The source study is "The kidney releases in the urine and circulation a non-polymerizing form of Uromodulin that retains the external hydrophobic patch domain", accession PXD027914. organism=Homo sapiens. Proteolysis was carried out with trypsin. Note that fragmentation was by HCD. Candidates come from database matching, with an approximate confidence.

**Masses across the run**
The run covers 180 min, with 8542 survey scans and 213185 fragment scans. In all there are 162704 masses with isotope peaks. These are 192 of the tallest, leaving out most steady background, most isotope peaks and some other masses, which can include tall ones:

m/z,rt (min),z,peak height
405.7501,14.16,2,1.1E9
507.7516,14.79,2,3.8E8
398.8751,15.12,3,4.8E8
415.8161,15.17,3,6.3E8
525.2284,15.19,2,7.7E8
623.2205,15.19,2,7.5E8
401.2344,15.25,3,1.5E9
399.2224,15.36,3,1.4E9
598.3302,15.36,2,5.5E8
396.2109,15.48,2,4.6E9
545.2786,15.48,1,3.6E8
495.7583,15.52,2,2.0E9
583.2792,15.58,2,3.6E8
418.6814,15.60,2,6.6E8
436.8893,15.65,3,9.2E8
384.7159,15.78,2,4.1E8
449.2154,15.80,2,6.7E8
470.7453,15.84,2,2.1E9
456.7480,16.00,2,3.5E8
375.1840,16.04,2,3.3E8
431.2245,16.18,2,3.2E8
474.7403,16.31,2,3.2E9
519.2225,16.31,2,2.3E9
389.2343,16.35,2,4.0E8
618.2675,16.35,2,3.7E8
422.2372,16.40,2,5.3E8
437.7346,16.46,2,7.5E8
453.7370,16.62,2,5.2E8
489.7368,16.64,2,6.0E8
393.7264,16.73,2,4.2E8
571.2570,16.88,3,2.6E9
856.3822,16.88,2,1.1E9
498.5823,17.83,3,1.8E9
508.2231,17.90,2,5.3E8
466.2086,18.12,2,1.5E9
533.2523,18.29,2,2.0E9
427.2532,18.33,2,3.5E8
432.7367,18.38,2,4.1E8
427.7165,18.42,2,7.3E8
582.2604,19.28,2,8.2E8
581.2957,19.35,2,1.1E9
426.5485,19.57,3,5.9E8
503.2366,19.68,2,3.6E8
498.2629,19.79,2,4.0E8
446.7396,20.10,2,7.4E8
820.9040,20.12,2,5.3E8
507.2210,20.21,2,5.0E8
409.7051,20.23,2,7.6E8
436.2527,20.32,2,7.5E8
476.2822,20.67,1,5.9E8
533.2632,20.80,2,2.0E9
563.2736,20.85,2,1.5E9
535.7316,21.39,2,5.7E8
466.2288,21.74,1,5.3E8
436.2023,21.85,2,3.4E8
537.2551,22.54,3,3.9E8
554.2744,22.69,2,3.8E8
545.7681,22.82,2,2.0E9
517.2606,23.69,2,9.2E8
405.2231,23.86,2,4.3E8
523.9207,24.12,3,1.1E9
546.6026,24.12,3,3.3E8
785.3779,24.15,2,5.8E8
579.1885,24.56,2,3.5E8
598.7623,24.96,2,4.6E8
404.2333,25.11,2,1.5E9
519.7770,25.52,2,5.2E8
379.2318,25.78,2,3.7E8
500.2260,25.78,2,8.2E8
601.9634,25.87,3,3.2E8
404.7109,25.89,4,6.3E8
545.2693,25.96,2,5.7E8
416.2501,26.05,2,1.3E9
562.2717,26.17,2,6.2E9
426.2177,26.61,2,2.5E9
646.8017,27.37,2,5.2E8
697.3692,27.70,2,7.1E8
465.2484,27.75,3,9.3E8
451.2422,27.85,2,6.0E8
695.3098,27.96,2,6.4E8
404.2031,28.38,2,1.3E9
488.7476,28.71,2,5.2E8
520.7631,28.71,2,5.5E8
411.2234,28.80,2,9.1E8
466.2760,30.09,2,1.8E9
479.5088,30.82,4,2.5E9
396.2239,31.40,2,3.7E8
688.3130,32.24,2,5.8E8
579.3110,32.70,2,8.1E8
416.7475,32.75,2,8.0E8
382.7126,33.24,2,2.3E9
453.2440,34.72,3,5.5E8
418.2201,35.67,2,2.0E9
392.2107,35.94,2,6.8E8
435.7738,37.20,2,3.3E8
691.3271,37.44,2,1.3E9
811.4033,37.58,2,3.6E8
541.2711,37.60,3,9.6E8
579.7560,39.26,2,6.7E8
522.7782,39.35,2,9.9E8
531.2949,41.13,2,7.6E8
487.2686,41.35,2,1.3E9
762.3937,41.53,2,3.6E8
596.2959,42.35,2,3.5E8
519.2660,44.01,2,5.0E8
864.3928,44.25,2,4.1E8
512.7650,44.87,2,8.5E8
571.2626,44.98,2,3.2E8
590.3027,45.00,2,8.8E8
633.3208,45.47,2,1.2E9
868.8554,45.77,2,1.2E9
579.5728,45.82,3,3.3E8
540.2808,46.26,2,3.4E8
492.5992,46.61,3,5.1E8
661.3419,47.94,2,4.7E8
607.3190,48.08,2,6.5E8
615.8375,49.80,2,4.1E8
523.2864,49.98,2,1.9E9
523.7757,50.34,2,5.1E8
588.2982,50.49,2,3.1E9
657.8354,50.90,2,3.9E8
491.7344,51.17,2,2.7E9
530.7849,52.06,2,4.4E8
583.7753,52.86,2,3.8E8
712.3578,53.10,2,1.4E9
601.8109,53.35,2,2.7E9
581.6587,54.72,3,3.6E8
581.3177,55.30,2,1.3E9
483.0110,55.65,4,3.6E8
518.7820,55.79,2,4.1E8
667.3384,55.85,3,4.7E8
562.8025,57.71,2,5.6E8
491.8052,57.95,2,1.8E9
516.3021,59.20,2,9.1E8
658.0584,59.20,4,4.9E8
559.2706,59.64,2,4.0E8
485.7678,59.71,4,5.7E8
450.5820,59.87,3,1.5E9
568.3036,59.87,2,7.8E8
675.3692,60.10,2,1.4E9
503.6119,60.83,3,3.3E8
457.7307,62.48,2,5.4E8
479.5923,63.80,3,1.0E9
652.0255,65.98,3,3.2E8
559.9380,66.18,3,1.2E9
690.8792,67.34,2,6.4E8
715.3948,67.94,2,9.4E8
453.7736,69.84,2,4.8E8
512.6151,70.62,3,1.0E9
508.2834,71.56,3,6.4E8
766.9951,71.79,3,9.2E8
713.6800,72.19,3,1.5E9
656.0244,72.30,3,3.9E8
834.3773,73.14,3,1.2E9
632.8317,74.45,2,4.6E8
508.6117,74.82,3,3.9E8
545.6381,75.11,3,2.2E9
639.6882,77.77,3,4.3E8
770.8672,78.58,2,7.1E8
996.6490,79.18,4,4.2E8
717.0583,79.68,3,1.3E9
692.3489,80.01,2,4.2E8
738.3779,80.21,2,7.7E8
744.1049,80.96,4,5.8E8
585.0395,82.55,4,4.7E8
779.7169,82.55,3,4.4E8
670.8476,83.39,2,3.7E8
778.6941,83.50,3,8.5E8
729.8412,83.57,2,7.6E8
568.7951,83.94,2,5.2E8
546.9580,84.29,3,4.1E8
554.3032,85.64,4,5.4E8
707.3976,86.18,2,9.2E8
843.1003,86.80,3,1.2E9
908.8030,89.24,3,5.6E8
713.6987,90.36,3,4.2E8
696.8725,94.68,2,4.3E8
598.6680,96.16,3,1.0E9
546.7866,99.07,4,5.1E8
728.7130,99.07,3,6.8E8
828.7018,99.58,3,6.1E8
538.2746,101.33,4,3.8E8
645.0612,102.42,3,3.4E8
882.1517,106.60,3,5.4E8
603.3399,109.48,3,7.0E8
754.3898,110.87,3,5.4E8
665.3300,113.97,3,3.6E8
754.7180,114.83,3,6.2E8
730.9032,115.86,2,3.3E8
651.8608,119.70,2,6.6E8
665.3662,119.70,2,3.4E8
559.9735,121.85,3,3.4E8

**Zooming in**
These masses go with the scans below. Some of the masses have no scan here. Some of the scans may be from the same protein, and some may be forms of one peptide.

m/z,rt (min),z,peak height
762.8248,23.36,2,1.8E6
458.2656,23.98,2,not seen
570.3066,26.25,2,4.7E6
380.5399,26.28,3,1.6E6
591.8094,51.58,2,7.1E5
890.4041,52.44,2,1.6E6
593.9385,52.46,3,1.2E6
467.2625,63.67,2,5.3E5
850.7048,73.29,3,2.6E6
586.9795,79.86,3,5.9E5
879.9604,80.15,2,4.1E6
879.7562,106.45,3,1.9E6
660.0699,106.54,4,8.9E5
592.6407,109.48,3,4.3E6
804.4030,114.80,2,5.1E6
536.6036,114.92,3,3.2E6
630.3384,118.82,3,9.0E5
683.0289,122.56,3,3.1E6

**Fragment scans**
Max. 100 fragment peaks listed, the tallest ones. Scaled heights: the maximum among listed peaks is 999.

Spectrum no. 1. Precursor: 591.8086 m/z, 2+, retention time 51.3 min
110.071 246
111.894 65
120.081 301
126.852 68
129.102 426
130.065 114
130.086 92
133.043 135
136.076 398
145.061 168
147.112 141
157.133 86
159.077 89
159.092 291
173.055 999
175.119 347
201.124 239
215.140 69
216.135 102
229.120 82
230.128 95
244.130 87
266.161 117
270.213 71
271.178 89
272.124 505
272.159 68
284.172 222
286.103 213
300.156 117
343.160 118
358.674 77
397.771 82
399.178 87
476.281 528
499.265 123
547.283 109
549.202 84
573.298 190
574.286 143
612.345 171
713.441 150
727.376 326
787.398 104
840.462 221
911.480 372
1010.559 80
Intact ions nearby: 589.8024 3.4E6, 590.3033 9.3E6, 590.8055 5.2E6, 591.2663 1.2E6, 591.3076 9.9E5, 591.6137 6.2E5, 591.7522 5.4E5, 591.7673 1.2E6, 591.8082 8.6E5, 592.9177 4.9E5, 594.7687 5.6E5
Best hit: [Carbamyl]-EVALDLSQHK
Chance of being right: 90%
Protein: Sulfhydryl oxidase 1 (QSOX1, O00391)
Assignments:
ion	m/z
imm. H	110.071
y1-H2O	129.102
y1-NH3	130.086
a1	145.061
y1	147.112
b1	173.055
LS internal	201.124
LD internal	229.120
a2	244.130
y2-H2O	266.161
b2	272.124
y2	284.172
ALD internal	300.156
b3	343.160
y4	499.265
y5	612.345
y6	727.376
y7	840.462
y8	911.480
y9	1010.559

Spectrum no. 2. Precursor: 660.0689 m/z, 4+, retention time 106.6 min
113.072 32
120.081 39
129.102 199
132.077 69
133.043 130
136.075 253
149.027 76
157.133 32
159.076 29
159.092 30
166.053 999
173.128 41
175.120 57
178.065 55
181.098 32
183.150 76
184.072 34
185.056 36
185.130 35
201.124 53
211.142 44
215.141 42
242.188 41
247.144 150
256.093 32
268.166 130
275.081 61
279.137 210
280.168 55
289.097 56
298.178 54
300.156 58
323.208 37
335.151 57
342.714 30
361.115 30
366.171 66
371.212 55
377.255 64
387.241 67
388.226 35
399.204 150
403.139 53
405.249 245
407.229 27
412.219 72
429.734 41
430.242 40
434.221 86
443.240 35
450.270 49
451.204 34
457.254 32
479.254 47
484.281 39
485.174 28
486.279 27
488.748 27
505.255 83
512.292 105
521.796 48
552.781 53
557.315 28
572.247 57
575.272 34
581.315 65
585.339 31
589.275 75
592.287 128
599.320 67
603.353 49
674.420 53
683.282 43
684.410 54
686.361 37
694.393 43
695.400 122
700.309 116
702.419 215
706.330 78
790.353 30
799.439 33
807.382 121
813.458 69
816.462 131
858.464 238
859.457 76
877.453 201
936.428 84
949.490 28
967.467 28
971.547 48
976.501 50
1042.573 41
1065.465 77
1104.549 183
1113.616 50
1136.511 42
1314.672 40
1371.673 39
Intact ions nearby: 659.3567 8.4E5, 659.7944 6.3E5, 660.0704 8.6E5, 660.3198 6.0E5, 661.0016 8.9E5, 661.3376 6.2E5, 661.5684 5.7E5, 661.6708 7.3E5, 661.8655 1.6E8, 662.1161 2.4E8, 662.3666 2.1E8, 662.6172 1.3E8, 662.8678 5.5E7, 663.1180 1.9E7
Best hit: AWRPALYLAALDC[Carbamidomethyl]AEETNSAVC[Carbamidomethyl]R
Chance of being right: 99%
Protein: Sulfhydryl oxidase 1 (QSOX1, O00391)
Assignments:
ion	m/z
imm. C(cam)	133.043
imm. Y	136.075
imm. W	159.092
y1	175.120
ALD internal	300.156
y2	335.151
C[Carbamidomethyl]AE internal	361.115
b7 2+	429.734
y3	434.221
b8 2+	486.279
y4	505.255
b9 2+	521.796
b10 2+	557.315
y5	592.287
b6	695.400
y6	706.330
y7-NH3	790.353
y7	807.382
b7	858.464
y8	936.428
b8	971.547
b9	1042.573
y9	1065.465
b10	1113.616
y10	1136.511

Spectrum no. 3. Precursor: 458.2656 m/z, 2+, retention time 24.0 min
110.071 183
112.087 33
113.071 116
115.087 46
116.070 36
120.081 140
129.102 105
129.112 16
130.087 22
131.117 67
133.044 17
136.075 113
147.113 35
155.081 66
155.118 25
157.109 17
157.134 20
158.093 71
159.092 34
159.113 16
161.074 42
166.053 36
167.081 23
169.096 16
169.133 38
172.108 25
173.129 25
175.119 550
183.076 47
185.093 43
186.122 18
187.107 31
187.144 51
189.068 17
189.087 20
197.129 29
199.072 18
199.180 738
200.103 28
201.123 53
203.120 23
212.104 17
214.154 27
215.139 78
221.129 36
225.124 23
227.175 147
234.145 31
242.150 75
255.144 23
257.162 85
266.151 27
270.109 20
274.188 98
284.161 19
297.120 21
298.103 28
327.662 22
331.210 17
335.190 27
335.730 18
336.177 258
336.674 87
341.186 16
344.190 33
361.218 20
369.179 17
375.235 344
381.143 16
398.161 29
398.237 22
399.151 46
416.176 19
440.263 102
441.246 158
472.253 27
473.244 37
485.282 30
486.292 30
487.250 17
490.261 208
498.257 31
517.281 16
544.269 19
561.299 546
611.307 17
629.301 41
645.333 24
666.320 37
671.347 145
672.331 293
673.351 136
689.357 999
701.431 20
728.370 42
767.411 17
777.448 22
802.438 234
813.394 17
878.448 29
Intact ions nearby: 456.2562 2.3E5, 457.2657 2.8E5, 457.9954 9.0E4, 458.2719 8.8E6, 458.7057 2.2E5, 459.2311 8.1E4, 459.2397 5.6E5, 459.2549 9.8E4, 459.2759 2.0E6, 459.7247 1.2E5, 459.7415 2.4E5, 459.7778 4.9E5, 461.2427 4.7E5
Best hit: LLQADTVR
Chance of being right: 99%
Protein: Sulfhydryl oxidase 1 (QSOX1, O00391)
Assignments:
ion	m/z
imm. R-NH3	112.087
imm. R	129.112
y1-H2O	157.109
y1-NH3	158.093
QA-CO internal	172.108
TV-CO internal	173.129
y1	175.119
a2	199.180
QA internal	200.103
TV internal	201.123
LQ-CO internal	214.154
b2	227.175
LQ internal	242.150
y2-NH3	257.162
y2	274.188
y6-H2O 2+	336.177
y3	375.235
QADT internal	416.176
y4-H2O	472.253
y4	490.261
y5-NH3	544.269
y5	561.299
y6-H2O	671.347
y6-NH3	672.331
y6	689.357
y7	802.438

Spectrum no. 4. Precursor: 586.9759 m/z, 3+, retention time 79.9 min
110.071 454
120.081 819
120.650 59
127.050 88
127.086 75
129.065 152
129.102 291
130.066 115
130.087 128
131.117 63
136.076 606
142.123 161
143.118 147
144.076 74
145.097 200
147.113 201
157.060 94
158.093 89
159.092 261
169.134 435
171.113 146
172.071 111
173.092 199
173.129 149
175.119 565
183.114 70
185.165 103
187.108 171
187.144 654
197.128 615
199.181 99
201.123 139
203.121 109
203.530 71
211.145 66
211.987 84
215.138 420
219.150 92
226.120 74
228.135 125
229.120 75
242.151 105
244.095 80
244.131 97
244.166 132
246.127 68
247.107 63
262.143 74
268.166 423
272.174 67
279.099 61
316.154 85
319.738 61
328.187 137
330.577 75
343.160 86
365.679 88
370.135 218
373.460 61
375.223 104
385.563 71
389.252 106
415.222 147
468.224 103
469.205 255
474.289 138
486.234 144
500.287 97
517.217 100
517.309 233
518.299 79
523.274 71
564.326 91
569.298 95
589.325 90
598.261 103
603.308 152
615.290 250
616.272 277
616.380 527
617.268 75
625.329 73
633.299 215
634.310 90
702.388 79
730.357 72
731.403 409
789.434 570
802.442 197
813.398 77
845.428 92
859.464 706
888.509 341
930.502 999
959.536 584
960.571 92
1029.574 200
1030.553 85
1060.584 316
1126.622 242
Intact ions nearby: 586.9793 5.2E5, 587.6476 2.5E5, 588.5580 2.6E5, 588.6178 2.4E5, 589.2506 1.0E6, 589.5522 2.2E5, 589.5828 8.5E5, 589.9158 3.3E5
Best hit: NGSGAVFPVAGADVQTLR
Chance of being right: 99%
Protein: Sulfhydryl oxidase 1 (QSOX1, O00391)
Assignments:
ion	m/z
imm. F	120.081
a2	144.076
y1-NH3	158.093
b2	172.071
y1	175.119
GAV internal	228.135
GAD internal	244.095
PVA internal	268.166
DVQ internal	343.160
b5-NH3	370.135
y3	389.252
b6-H2O	468.224
b6-NH3	469.205
b6	486.234
y4-NH3	500.287
y4	517.309
b7-H2O	615.290
b7-NH3	616.272
y5	616.380
b7	633.299
b8	730.357
y6	731.403
y7	802.442
y8	859.464
y9	930.502
y10	1029.574
y11	1126.622

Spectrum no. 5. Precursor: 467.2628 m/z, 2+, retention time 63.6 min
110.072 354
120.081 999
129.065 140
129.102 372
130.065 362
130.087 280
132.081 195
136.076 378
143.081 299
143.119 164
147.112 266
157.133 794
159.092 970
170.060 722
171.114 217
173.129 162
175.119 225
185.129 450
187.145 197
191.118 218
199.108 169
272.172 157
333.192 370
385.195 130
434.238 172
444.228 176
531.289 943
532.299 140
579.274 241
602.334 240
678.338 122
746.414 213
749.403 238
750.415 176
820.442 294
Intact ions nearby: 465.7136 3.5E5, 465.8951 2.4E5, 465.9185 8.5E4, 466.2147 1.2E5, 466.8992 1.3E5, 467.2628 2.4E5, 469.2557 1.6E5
Best hit: IAFAPTWK
Chance of being right: 99%
Protein: Sulfhydryl oxidase 1 (QSOX1, O00391)
Assignments:
ion	m/z
imm. F	120.081
y1-H2O	129.102
y1-NH3	130.087
y1	147.112
a2	157.133
imm. W	159.092
PT-CO internal	171.114
b2	185.129
PT internal	199.108
y2	333.192
y3	434.238
y4	531.289
y5	602.334
y6	749.403
y7	820.442

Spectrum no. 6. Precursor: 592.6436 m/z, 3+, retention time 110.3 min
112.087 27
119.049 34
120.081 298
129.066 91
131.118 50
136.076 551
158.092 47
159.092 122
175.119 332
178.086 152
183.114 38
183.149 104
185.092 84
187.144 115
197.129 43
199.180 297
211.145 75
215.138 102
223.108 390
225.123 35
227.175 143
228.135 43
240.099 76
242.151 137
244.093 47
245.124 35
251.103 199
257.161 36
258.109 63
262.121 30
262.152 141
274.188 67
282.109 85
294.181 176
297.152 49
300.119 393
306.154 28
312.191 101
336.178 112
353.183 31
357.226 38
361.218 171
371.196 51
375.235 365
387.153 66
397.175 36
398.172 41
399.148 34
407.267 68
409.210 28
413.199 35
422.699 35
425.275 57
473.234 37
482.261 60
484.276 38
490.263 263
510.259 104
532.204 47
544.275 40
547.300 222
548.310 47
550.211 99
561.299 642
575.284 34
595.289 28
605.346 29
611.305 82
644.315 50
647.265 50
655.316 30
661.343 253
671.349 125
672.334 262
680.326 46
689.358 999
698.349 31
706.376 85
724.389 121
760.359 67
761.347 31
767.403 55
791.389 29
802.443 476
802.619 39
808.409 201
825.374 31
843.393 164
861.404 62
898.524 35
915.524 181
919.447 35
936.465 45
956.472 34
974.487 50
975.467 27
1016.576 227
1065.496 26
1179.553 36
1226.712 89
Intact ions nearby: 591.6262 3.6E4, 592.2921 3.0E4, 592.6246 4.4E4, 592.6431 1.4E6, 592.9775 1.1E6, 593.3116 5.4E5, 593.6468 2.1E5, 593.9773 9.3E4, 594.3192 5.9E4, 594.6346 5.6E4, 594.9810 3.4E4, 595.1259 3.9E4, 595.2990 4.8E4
Relative to scan 3, the neutral mass is about 860.39 Da heavier. Shared peaks include scan 3's y1, y2, y3, y4, y5, y6 and y7.
Best hit: YSPSDPLTLLQADTVR
Chance of being right: 99%
Protein: Sulfhydryl oxidase 1 (QSOX1, O00391)
Assignments:
ion	m/z
imm. R-NH3	112.087
imm. Y	136.076
y1-NH3	158.092
y1	175.119
PL-CO internal	183.149
SP internal	185.092
LT-CO internal	187.144
LT-H2O internal	197.129
LL-CO internal	199.180
PL internal	211.145
LT internal	215.138
a2	223.108
LL internal	227.175
LQ internal	242.151
b2	251.103
y2-NH3	257.161
y2	274.188
PSD-H2O internal	282.109
PLT-H2O internal	294.181
PSD internal	300.119
PLT internal	312.191
y6-H2O 2+	336.178
y3-H2O	357.226
y3	375.235
SPSD internal	387.153
PSDP internal	397.175
PLTL internal	425.275
y4-NH3	473.234
y4	490.263
PSDPL internal	510.259
b5-H2O	532.204
y5-NH3	544.275
b5	550.211
y5	561.299
y11-NH3 2+	605.346
PSDPLT internal	611.305
b6	647.265
y6-H2O	671.349
y6-NH3	672.334
y6	689.358
y13-NH3 2+	706.376
b7	760.359
y7	802.443
b8-H2O	843.393
b8	861.404
y8	915.524
b9-H2O	956.472
b9	974.487
y9	1016.576
y11	1226.712

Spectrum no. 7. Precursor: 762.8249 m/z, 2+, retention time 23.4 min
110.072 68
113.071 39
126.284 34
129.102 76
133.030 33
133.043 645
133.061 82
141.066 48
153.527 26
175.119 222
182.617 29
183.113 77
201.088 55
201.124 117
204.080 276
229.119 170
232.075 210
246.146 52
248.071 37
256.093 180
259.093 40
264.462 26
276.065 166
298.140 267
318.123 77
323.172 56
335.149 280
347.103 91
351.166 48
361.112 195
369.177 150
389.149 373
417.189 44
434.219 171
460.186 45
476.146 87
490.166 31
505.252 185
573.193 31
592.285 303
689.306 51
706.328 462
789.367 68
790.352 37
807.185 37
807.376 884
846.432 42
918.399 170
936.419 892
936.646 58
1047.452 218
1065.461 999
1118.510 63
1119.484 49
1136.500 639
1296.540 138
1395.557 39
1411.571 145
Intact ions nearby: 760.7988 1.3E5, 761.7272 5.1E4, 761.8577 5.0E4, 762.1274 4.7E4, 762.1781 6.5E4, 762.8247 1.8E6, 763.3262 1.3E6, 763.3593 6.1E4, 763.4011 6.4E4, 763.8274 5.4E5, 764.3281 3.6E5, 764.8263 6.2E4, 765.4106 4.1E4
Against scan 2, this peptide measures about 1112.61 Da lighter. The peaks in common include scan 2's y3, y4, y5, y6, y7, y8, y9 and y10.
Best hit: LDC[Carbamidomethyl]AEETNSAVC[Carbamidomethyl]R
Chance of being right: 99%
Protein: Sulfhydryl oxidase 1 (QSOX1, O00391)
Assignments:
ion	m/z
imm. C(cam)	133.043
y1	175.119
AE internal	201.088
a2	201.124
C[Carbamidomethyl]A-CO internal	204.080
b2	229.119
C[Carbamidomethyl]A internal	232.075
DC[Carbamidomethyl]-CO internal	248.071
EE internal	259.093
DC[Carbamidomethyl] internal	276.065
y2-NH3	318.123
y2	335.149
DC[Carbamidomethyl]A internal	347.103
b3	389.149
y3-NH3	417.189
y3	434.219
b4	460.186
DC[Carbamidomethyl]AE internal	476.146
y4	505.252
y5	592.285
y6-NH3	689.306
y6	706.328
y7-H2O	789.367
y7-NH3	790.352
y7	807.376
y8-H2O	918.399
y8	936.419
y9-H2O	1047.452
y9	1065.461
y10-NH3	1119.484
y10	1136.500
y11	1296.540
y12	1411.571

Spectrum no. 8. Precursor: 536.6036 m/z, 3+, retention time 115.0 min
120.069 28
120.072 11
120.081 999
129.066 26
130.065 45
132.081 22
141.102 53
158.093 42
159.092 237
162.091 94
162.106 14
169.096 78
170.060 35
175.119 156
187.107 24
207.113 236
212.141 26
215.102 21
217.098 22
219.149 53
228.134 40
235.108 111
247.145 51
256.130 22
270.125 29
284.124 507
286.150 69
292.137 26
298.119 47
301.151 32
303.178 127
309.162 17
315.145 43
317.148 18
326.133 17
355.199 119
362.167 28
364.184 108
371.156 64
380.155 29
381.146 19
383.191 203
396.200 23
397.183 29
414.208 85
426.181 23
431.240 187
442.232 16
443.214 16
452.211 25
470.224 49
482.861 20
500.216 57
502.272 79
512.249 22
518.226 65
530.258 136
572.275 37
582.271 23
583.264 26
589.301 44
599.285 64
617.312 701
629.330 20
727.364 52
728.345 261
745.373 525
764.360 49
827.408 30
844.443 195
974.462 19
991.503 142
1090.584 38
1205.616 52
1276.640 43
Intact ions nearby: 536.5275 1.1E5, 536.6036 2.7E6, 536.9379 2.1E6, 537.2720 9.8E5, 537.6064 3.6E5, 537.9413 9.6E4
Best hit: FSPADVFVQWQQR
Chance of being right: 99%
Assignments:
ion	m/z
imm. F	120.081
PA-CO internal	141.102
y1-NH3	158.093
imm. W	159.092
PA internal	169.096
y1	175.119
DV-CO internal	187.107
a2	207.113
DV internal	215.102
b2-H2O	217.098
VF-CO internal	219.149
VQ internal	228.134
b2	235.108
VF internal	247.145
SPA internal	256.130
PAD internal	284.124
y2-NH3	286.150
y2	303.178
y4 2+	309.162
QW internal	315.145
SPAD internal	371.156
PADV internal	383.191
y3-NH3	414.208
y3	431.240
b5-H2O	500.216
b5	518.226
PADVF internal	530.258
b6-H2O	599.285
y4	617.312
PADVFV internal	629.330
y5-NH3	728.345
y5	745.373
b7	764.360
y6-NH3	827.408
y6	844.443
b9-NH3	974.462
b9	991.503
y8	1090.584
y9	1205.616
y10	1276.640

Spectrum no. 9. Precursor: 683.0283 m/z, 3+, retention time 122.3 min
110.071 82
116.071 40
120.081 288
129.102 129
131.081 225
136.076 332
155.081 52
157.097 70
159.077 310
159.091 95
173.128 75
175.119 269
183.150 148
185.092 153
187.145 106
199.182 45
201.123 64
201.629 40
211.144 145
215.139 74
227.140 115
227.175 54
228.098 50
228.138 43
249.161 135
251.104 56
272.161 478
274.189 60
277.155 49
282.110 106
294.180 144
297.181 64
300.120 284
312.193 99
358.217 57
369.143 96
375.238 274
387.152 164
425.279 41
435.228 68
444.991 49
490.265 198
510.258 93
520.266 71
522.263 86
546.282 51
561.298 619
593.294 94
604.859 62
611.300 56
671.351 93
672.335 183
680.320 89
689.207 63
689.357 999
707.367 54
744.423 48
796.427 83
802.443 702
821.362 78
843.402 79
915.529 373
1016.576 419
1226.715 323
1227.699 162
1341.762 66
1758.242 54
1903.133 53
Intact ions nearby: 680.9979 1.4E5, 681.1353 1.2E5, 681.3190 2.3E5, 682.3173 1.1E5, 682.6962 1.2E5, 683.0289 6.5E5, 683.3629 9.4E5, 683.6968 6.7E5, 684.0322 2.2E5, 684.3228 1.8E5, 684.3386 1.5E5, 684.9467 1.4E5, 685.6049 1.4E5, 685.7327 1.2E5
Against scan 6, this peptide measures about 271.15 Da heavier. The peaks in common include scan 6's y3, y4, y5, y6, y7, y8, y9 and y11. Shifted by that mass: scan 6's b2 to 522.263 (b5 here), b5 to 821.362 (b8 here).
Best hit: SALYSPSDPLTLLQADTVR
Chance of being right: 99%
Protein: Sulfhydryl oxidase 1 (QSOX1, O00391)
Assignments:
ion	m/z
a2	131.081
imm. Y	136.076
SP-CO internal	157.097
b2	159.077
TV-CO internal	173.128
y1	175.119
PL-CO internal	183.150
SP internal	185.092
LT-CO internal	187.145
LL-CO internal	199.182
TV internal	201.123
PL internal	211.144
LT internal	215.139
LL internal	227.175
LY-CO internal	249.161
YS internal	251.104
b3	272.161
y2	274.189
LY internal	277.155
PSD-H2O internal	282.110
PLT-H2O internal	294.180
PSD internal	300.120
PLT internal	312.193
y3	375.238
SPSD internal	387.152
PLTL internal	425.279
b4	435.228
y4	490.265
PSDPL internal	510.258
b5	522.263
y5	561.298
y11-H2O 2+	604.859
y6-H2O	671.351
y6-NH3	672.335
y6	689.357
y7	802.443
b8	821.362
y8	915.529
y9	1016.576
y11	1226.715
y12	1341.762

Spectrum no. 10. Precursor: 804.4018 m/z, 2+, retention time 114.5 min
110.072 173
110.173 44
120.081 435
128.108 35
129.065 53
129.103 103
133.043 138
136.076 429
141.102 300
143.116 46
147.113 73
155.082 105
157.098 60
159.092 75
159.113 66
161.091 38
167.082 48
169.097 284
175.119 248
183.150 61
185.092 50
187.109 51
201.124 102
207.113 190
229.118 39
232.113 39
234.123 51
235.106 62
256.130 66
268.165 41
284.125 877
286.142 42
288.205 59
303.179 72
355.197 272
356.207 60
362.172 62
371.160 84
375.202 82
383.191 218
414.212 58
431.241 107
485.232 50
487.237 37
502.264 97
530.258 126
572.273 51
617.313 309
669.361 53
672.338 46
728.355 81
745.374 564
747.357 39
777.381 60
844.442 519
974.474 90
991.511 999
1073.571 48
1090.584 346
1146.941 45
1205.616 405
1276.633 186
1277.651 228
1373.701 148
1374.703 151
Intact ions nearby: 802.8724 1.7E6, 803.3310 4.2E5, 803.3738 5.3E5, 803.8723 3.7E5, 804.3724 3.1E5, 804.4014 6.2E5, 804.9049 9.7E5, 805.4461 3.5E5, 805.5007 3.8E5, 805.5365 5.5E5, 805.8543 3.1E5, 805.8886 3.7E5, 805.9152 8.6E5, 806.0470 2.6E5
The same neutral mass as scan 8, in a different charge state and at about the same time. Shared peaks include that scan's y2, y3, y4, y5, y6, y8, y9 and y10.
Best hit: FSPADVFVQWQQR
Chance of being right: 99%
Assignments:
ion	m/z
imm. F	120.081
PA-CO internal	141.102
SP-CO internal	157.098
imm. W	159.092
SP-H2O internal	167.082
PA internal	169.097
y1	175.119
SP internal	185.092
a2	207.113
b2	235.106
SPA internal	256.130
PAD internal	284.125
ADV internal	286.142
y2	303.179
DVF internal	362.172
FVQ internal	375.202
PADV internal	383.191
y3-NH3	414.212
y3	431.241
PADVF internal	530.258
y4	617.313
y5-NH3	728.355
y5	745.374
y6	844.442
b9-NH3	974.474
y7	991.511
y8-NH3	1073.571
y8	1090.584
y9	1205.616
y10	1276.633
y11	1373.701
y11 iso1	1374.703

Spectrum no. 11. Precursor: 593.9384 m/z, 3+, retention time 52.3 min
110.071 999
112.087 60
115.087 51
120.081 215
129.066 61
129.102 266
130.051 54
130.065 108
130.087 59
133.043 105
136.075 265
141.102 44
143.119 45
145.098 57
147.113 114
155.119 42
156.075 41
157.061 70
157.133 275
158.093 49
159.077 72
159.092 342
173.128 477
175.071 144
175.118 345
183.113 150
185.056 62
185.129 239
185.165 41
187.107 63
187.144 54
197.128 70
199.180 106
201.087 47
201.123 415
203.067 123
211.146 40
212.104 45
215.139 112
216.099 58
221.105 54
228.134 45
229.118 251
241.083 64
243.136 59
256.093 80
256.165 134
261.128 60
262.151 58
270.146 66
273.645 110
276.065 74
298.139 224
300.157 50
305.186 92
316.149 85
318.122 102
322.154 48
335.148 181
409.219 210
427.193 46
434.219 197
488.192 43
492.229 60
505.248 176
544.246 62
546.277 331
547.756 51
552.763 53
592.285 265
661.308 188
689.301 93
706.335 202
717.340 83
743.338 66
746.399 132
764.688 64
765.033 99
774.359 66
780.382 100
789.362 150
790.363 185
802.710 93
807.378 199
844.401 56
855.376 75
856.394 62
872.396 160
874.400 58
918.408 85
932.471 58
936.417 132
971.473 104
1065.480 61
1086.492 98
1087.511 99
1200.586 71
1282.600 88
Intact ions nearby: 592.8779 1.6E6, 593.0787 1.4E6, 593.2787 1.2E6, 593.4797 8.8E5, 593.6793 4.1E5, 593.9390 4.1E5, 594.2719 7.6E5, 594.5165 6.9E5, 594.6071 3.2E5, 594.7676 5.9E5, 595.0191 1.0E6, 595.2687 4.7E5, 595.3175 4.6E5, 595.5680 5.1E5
Relative to scan 7, this peptide measures about 255.16 Da heavier. Shared peaks include scan 7's y2, y3, y4, y5, y6, y7, y8 and y9.
Best hit: LAALDC[Carbamidomethyl]AEETNSAVC[Carbamidomethyl]R
Chance of being right: 99%
Protein: Sulfhydryl oxidase 1 (QSOX1, O00391)
Assignments:
ion	m/z
imm. R-NH3	112.087
imm. C(cam)	133.043
a2	157.133
y1-NH3	158.093
y1	175.118
b2	185.129
b3	256.165
ALD internal	300.157
y2-NH3	318.122
y2	335.148
y3	434.219
y4	505.248
y5	592.285
y6-NH3	689.301
y6	706.335
y7-H2O	789.362
y7-NH3	790.363
y7	807.378
b8	844.401
y8-H2O	918.408
y8	936.417
y9	1065.480

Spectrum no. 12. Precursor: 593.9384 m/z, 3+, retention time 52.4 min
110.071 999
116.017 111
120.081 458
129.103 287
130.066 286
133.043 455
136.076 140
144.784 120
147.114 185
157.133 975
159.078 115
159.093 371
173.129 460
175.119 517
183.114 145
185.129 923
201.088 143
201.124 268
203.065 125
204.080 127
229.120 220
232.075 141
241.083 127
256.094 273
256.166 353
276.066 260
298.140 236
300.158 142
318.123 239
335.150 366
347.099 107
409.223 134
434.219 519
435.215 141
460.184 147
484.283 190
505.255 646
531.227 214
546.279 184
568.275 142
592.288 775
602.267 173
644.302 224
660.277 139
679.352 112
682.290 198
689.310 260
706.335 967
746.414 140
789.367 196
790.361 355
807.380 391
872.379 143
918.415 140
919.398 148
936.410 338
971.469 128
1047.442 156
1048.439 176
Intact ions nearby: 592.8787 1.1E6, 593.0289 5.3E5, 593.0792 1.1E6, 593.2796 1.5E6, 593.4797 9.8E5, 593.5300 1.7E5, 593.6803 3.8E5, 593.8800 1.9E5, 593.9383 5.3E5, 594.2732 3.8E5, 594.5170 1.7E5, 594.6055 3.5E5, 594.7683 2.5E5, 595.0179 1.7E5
The same precursor as scan 11 and at about the same time. The peaks in common include that scan's y1, y2, y3, y4, y5, y6, y7 and y8.
Best hit: LAALDC[Carbamidomethyl]AEETNSAVC[Carbamidomethyl]R
Chance of being right: 99%
Protein: Sulfhydryl oxidase 1 (QSOX1, O00391)
Assignments:
ion	m/z
imm. C(cam)	133.043
a2	157.133
SA internal	159.078
y1	175.119
b2	185.129
AE internal	201.088
LD-CO internal	201.124
C[Carbamidomethyl]A-CO internal	204.080
LD internal	229.120
C[Carbamidomethyl]A internal	232.075
b3	256.166
DC[Carbamidomethyl] internal	276.066
ALD internal	300.158
y2-NH3	318.123
y2	335.150
y3	434.219
ALDC[Carbamidomethyl] internal	460.184
b5	484.283
y4	505.255
y5	592.288
b6	644.302
y6-NH3	689.310
y6	706.335
y7-H2O	789.367
y7-NH3	790.361
y7	807.380
y8-H2O	918.415
y8-NH3	919.398
y8	936.410
y9-H2O	1047.442
y9-NH3	1048.439

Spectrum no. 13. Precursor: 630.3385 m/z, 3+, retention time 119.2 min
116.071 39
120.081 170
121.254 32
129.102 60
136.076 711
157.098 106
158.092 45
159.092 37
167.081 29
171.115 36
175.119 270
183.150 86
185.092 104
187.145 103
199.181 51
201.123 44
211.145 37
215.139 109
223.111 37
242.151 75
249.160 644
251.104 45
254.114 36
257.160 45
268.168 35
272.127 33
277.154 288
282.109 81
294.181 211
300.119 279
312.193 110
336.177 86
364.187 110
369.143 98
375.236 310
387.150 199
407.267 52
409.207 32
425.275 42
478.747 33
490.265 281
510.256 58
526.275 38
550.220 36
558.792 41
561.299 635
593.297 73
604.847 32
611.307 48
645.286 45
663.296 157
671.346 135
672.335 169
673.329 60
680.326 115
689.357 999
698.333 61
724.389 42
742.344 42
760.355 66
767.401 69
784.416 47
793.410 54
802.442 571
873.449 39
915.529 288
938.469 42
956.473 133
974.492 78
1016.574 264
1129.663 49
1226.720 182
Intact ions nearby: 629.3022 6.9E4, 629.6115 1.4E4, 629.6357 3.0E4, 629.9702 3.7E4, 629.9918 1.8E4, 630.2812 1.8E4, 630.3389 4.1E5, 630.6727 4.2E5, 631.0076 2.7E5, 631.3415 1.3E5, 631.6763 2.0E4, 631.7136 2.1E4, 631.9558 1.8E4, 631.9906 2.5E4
Against scan 6, this peptide measures about 113.08 Da heavier. Recurring here: scan 6's y3, y4, y5, y6, y7, y8, y9 and y11. Shifted by that mass: scan 6's b2 to 364.187 (b3 here), b5 to 663.296 (b6 here), b6 to 760.355 (b7 here), b7 to 873.449 (b8 here), b8 to 974.492 (b9 here).
Best hit: LYSPSDPLTLLQADTVR
Chance of being right: 99%
Protein: Sulfhydryl oxidase 1 (QSOX1, O00391)
Assignments:
ion	m/z
imm. Y	136.076
SP-CO internal	157.098
y1-NH3	158.092
SP-H2O internal	167.081
y1	175.119
PL-CO internal	183.150
SP internal	185.092
LT-CO internal	187.145
TV internal	201.123
PL internal	211.145
LT internal	215.139
LQ internal	242.151
a2	249.160
YS internal	251.104
SPS-H2O internal	254.114
y2-NH3	257.160
SPS internal	272.127
b2	277.154
PSD-H2O internal	282.109
PLT-H2O internal	294.181
PSD internal	300.119
PLT internal	312.193
y6-H2O 2+	336.177
b3	364.187
y3	375.236
SPSD internal	387.150
PLTL internal	425.275
y4	490.265
PSDPL internal	510.256
y5	561.299
y11-H2O 2+	604.847
PSDPLT internal	611.307
b6-H2O	645.286
b6	663.296
y6-H2O	671.346
y6-NH3	672.335
y6	689.357
b7-H2O	742.344
b7	760.355
y7	802.442
b8	873.449
y8	915.529
b9-H2O	956.473
b9	974.492
y9	1016.574
y10	1129.663
y11	1226.720

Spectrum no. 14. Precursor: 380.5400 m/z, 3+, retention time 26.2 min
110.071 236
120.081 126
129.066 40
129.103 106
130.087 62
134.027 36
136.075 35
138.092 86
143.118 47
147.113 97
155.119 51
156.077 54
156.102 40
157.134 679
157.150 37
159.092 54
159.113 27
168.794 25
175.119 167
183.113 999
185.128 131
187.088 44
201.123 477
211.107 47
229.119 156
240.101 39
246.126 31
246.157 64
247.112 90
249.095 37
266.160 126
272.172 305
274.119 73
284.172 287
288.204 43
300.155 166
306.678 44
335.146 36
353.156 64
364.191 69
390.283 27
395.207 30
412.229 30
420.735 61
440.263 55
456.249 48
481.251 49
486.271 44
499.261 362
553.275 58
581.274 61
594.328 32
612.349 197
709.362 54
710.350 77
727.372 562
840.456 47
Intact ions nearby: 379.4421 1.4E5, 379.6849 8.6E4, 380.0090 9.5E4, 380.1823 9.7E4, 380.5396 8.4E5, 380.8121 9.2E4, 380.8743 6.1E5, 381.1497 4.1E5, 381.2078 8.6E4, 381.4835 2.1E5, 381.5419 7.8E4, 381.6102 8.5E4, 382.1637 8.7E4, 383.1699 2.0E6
Against scan 1, this peptide measures about 43.00 Da lighter. Recurring here: scan 1's y1, y2, y4, y5, y6 and y7. Moved by the same mass: scan 1's b2 to 229.119, b3 to 300.155.
Best hit: EVALDLSQHK
Chance of being right: 99%
Protein: Sulfhydryl oxidase 1 (QSOX1, O00391)
Assignments:
ion	m/z
imm. H	110.071
y1-H2O	129.103
y1-NH3	130.087
y1	147.113
AL-CO internal	157.134
AL internal	185.128
a2	201.123
b2-H2O	211.107
b2	229.119
y2-H2O	266.160
y2	284.172
b3	300.155
y5 2+	306.678
SQH-H2O internal	335.146
SQH internal	353.156
y6 2+	364.191
y3-NH3	395.207
y3	412.229
y7 2+	420.735
y8 2+	456.249
y4-H2O	481.251
y4	499.261
y5-H2O	594.328
y5	612.349
y6-H2O	709.362
y6-NH3	710.350
y6	727.372
y7	840.456

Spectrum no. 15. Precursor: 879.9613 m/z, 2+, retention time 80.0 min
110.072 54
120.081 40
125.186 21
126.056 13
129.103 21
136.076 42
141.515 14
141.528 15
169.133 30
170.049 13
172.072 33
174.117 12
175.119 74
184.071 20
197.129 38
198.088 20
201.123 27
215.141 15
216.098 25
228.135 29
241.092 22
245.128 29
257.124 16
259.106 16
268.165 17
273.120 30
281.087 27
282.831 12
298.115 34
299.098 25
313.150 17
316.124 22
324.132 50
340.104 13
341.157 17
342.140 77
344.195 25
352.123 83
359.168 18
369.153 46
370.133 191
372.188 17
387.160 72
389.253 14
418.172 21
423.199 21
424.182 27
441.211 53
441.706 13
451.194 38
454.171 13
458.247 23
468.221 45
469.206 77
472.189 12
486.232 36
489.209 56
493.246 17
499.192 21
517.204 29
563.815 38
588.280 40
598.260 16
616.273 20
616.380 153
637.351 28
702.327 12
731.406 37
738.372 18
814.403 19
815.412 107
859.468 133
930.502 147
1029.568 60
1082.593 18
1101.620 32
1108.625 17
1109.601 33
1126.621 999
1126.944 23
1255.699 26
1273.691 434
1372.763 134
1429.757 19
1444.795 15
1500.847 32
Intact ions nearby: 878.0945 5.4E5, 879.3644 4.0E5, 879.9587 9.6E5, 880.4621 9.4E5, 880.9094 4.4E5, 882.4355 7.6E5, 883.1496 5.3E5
The same neutral mass as scan 4, in a different charge state and at about the same time. Recurring here: scan 4's y1, y3, y5, y6, y8, y9, y10 and y11.
Best hit: NGSGAVFPVAGADVQTLR
Chance of being right: 99%
Protein: Sulfhydryl oxidase 1 (QSOX1, O00391)
Assignments:
ion	m/z
imm. F	120.081
PV-CO internal	169.133
b2	172.072
y1	175.119
PV internal	197.129
SGA-H2O internal	198.088
TL internal	215.141
SGA internal	216.098
VQ internal	228.135
b3-H2O	241.092
FP internal	245.128
b3	259.106
PVA internal	268.165
GSGA internal	273.120
b4-H2O	298.115
b4-NH3	299.098
b4	316.124
VFP internal	344.195
a5	359.168
b5-H2O	369.153
b5-NH3	370.133
b5	387.160
y3	389.253
b6-H2O	468.221
b6-NH3	469.206
b6	486.232
y11 2+	563.815
b7-NH3	616.273
y5	616.380
y12 2+	637.351
y6	731.406
y8	859.468
y9	930.502
y10	1029.568
y11-H2O	1108.625
y11-NH3	1109.601
y11	1126.621
y12-H2O	1255.699
y12	1273.691
y13	1372.763

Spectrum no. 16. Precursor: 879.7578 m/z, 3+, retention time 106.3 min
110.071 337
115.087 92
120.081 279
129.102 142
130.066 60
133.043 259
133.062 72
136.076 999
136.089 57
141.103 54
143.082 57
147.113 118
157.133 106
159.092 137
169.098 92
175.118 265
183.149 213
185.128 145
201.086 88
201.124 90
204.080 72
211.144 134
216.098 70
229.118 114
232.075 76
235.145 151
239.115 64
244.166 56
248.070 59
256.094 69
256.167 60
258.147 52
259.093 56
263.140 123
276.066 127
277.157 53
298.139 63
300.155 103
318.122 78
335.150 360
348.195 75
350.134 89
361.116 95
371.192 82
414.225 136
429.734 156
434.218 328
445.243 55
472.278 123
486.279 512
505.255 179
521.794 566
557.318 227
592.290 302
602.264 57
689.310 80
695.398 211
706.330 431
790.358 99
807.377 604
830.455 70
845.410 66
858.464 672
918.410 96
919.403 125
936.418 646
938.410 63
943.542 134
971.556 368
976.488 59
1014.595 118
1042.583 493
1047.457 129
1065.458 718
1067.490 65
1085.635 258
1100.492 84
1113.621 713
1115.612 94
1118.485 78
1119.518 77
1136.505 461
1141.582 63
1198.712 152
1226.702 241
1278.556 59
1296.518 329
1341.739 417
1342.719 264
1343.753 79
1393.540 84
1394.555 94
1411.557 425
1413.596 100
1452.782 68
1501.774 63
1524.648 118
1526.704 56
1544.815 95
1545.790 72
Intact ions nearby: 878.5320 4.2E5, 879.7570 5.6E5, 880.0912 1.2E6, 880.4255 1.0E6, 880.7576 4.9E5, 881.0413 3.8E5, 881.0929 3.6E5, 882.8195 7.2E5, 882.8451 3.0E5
The same neutral mass as scan 2, in a different charge state and at about the same time. The peaks in common include scan 2's y3, y4, y5, y6, y7, y8, y9 and y10.
Best hit: AWRPALYLAALDC[Carbamidomethyl]AEETNSAVC[Carbamidomethyl]R
Chance of being right: 99%
Protein: Sulfhydryl oxidase 1 (QSOX1, O00391)
Assignments:
ion	m/z
AA-CO internal	115.087
imm. C(cam)	133.043
imm. Y	136.076
PA-CO internal	141.103
AA internal	143.082
AL-CO internal	157.133
imm. W	159.092
PA internal	169.098
y1	175.118
AL internal	185.128
AE internal	201.086
LD-CO internal	201.124
C[Carbamidomethyl]A-CO internal	204.080
TN internal	216.098
LD internal	229.118
C[Carbamidomethyl]A internal	232.075
DC[Carbamidomethyl]-CO internal	248.070
LAA internal	256.167
SAV internal	258.147
EE internal	259.093
DC[Carbamidomethyl] internal	276.066
LY internal	277.157
ALD internal	300.155
y2-NH3	318.122
y2	335.150
C[Carbamidomethyl]AE internal	361.116
AALD internal	371.192
b3	414.225
b7 2+	429.734
y3	434.218
PALY internal	445.243
b8 2+	486.279
y4	505.255
b9 2+	521.794
b10 2+	557.318
y5	592.290
y6-NH3	689.310
b6	695.398
y6	706.330
y7-NH3	790.358
y7	807.377
b7	858.464
y8-H2O	918.410
y8-NH3	919.403
y8	936.418
b8	971.556
a9	1014.595
b9	1042.583
y9-H2O	1047.457
y9	1065.458
b10	1113.621
y10-H2O	1118.485
y10	1136.505
a11	1198.712
b11	1226.702
y11	1296.518
b12	1341.739
y12-H2O	1393.540
y12	1411.557
b13	1501.774
y13	1524.648

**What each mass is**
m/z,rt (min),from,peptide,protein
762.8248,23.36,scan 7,LDC[Carbamidomethyl]AEETNSAVC[Carbamidomethyl]R,QSOX1
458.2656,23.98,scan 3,LLQADTVR,QSOX1
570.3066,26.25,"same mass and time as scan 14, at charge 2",EVALDLSQHK,QSOX1
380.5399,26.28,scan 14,EVALDLSQHK,QSOX1
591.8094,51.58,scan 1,[Carbamyl]-EVALDLSQHK,QSOX1
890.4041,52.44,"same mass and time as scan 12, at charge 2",LAALDC[Carbamidomethyl]AEETNSAVC[Carbamidomethyl]R,QSOX1
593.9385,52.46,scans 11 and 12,LAALDC[Carbamidomethyl]AEETNSAVC[Carbamidomethyl]R,QSOX1
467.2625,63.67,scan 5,IAFAPTWK,QSOX1
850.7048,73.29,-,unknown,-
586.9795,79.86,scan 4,NGSGAVFPVAGADVQTLR,QSOX1
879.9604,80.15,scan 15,NGSGAVFPVAGADVQTLR,QSOX1
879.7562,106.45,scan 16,AWRPALYLAALDC[Carbamidomethyl]AEETNSAVC[Carbamidomethyl]R,QSOX1
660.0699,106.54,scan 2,AWRPALYLAALDC[Carbamidomethyl]AEETNSAVC[Carbamidomethyl]R,QSOX1
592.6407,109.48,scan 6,YSPSDPLTLLQADTVR,QSOX1
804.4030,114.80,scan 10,FSPADVFVQWQQR,-
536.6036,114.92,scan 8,FSPADVFVQWQQR,-
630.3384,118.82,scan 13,LYSPSDPLTLLQADTVR,QSOX1
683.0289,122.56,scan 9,SALYSPSDPLTLLQADTVR,QSOX1

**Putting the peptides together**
- Scans 1, 2, 3, 4, 5, 6, 7, 9, 11, 12, 13, 14, 15 and 16: 10 peptides of Sulfhydryl oxidase 1 (QSOX1, O00391). These scans cover residues 33-51, 74-81, 89-111, 130-147 and 202-211 of its 747 residues.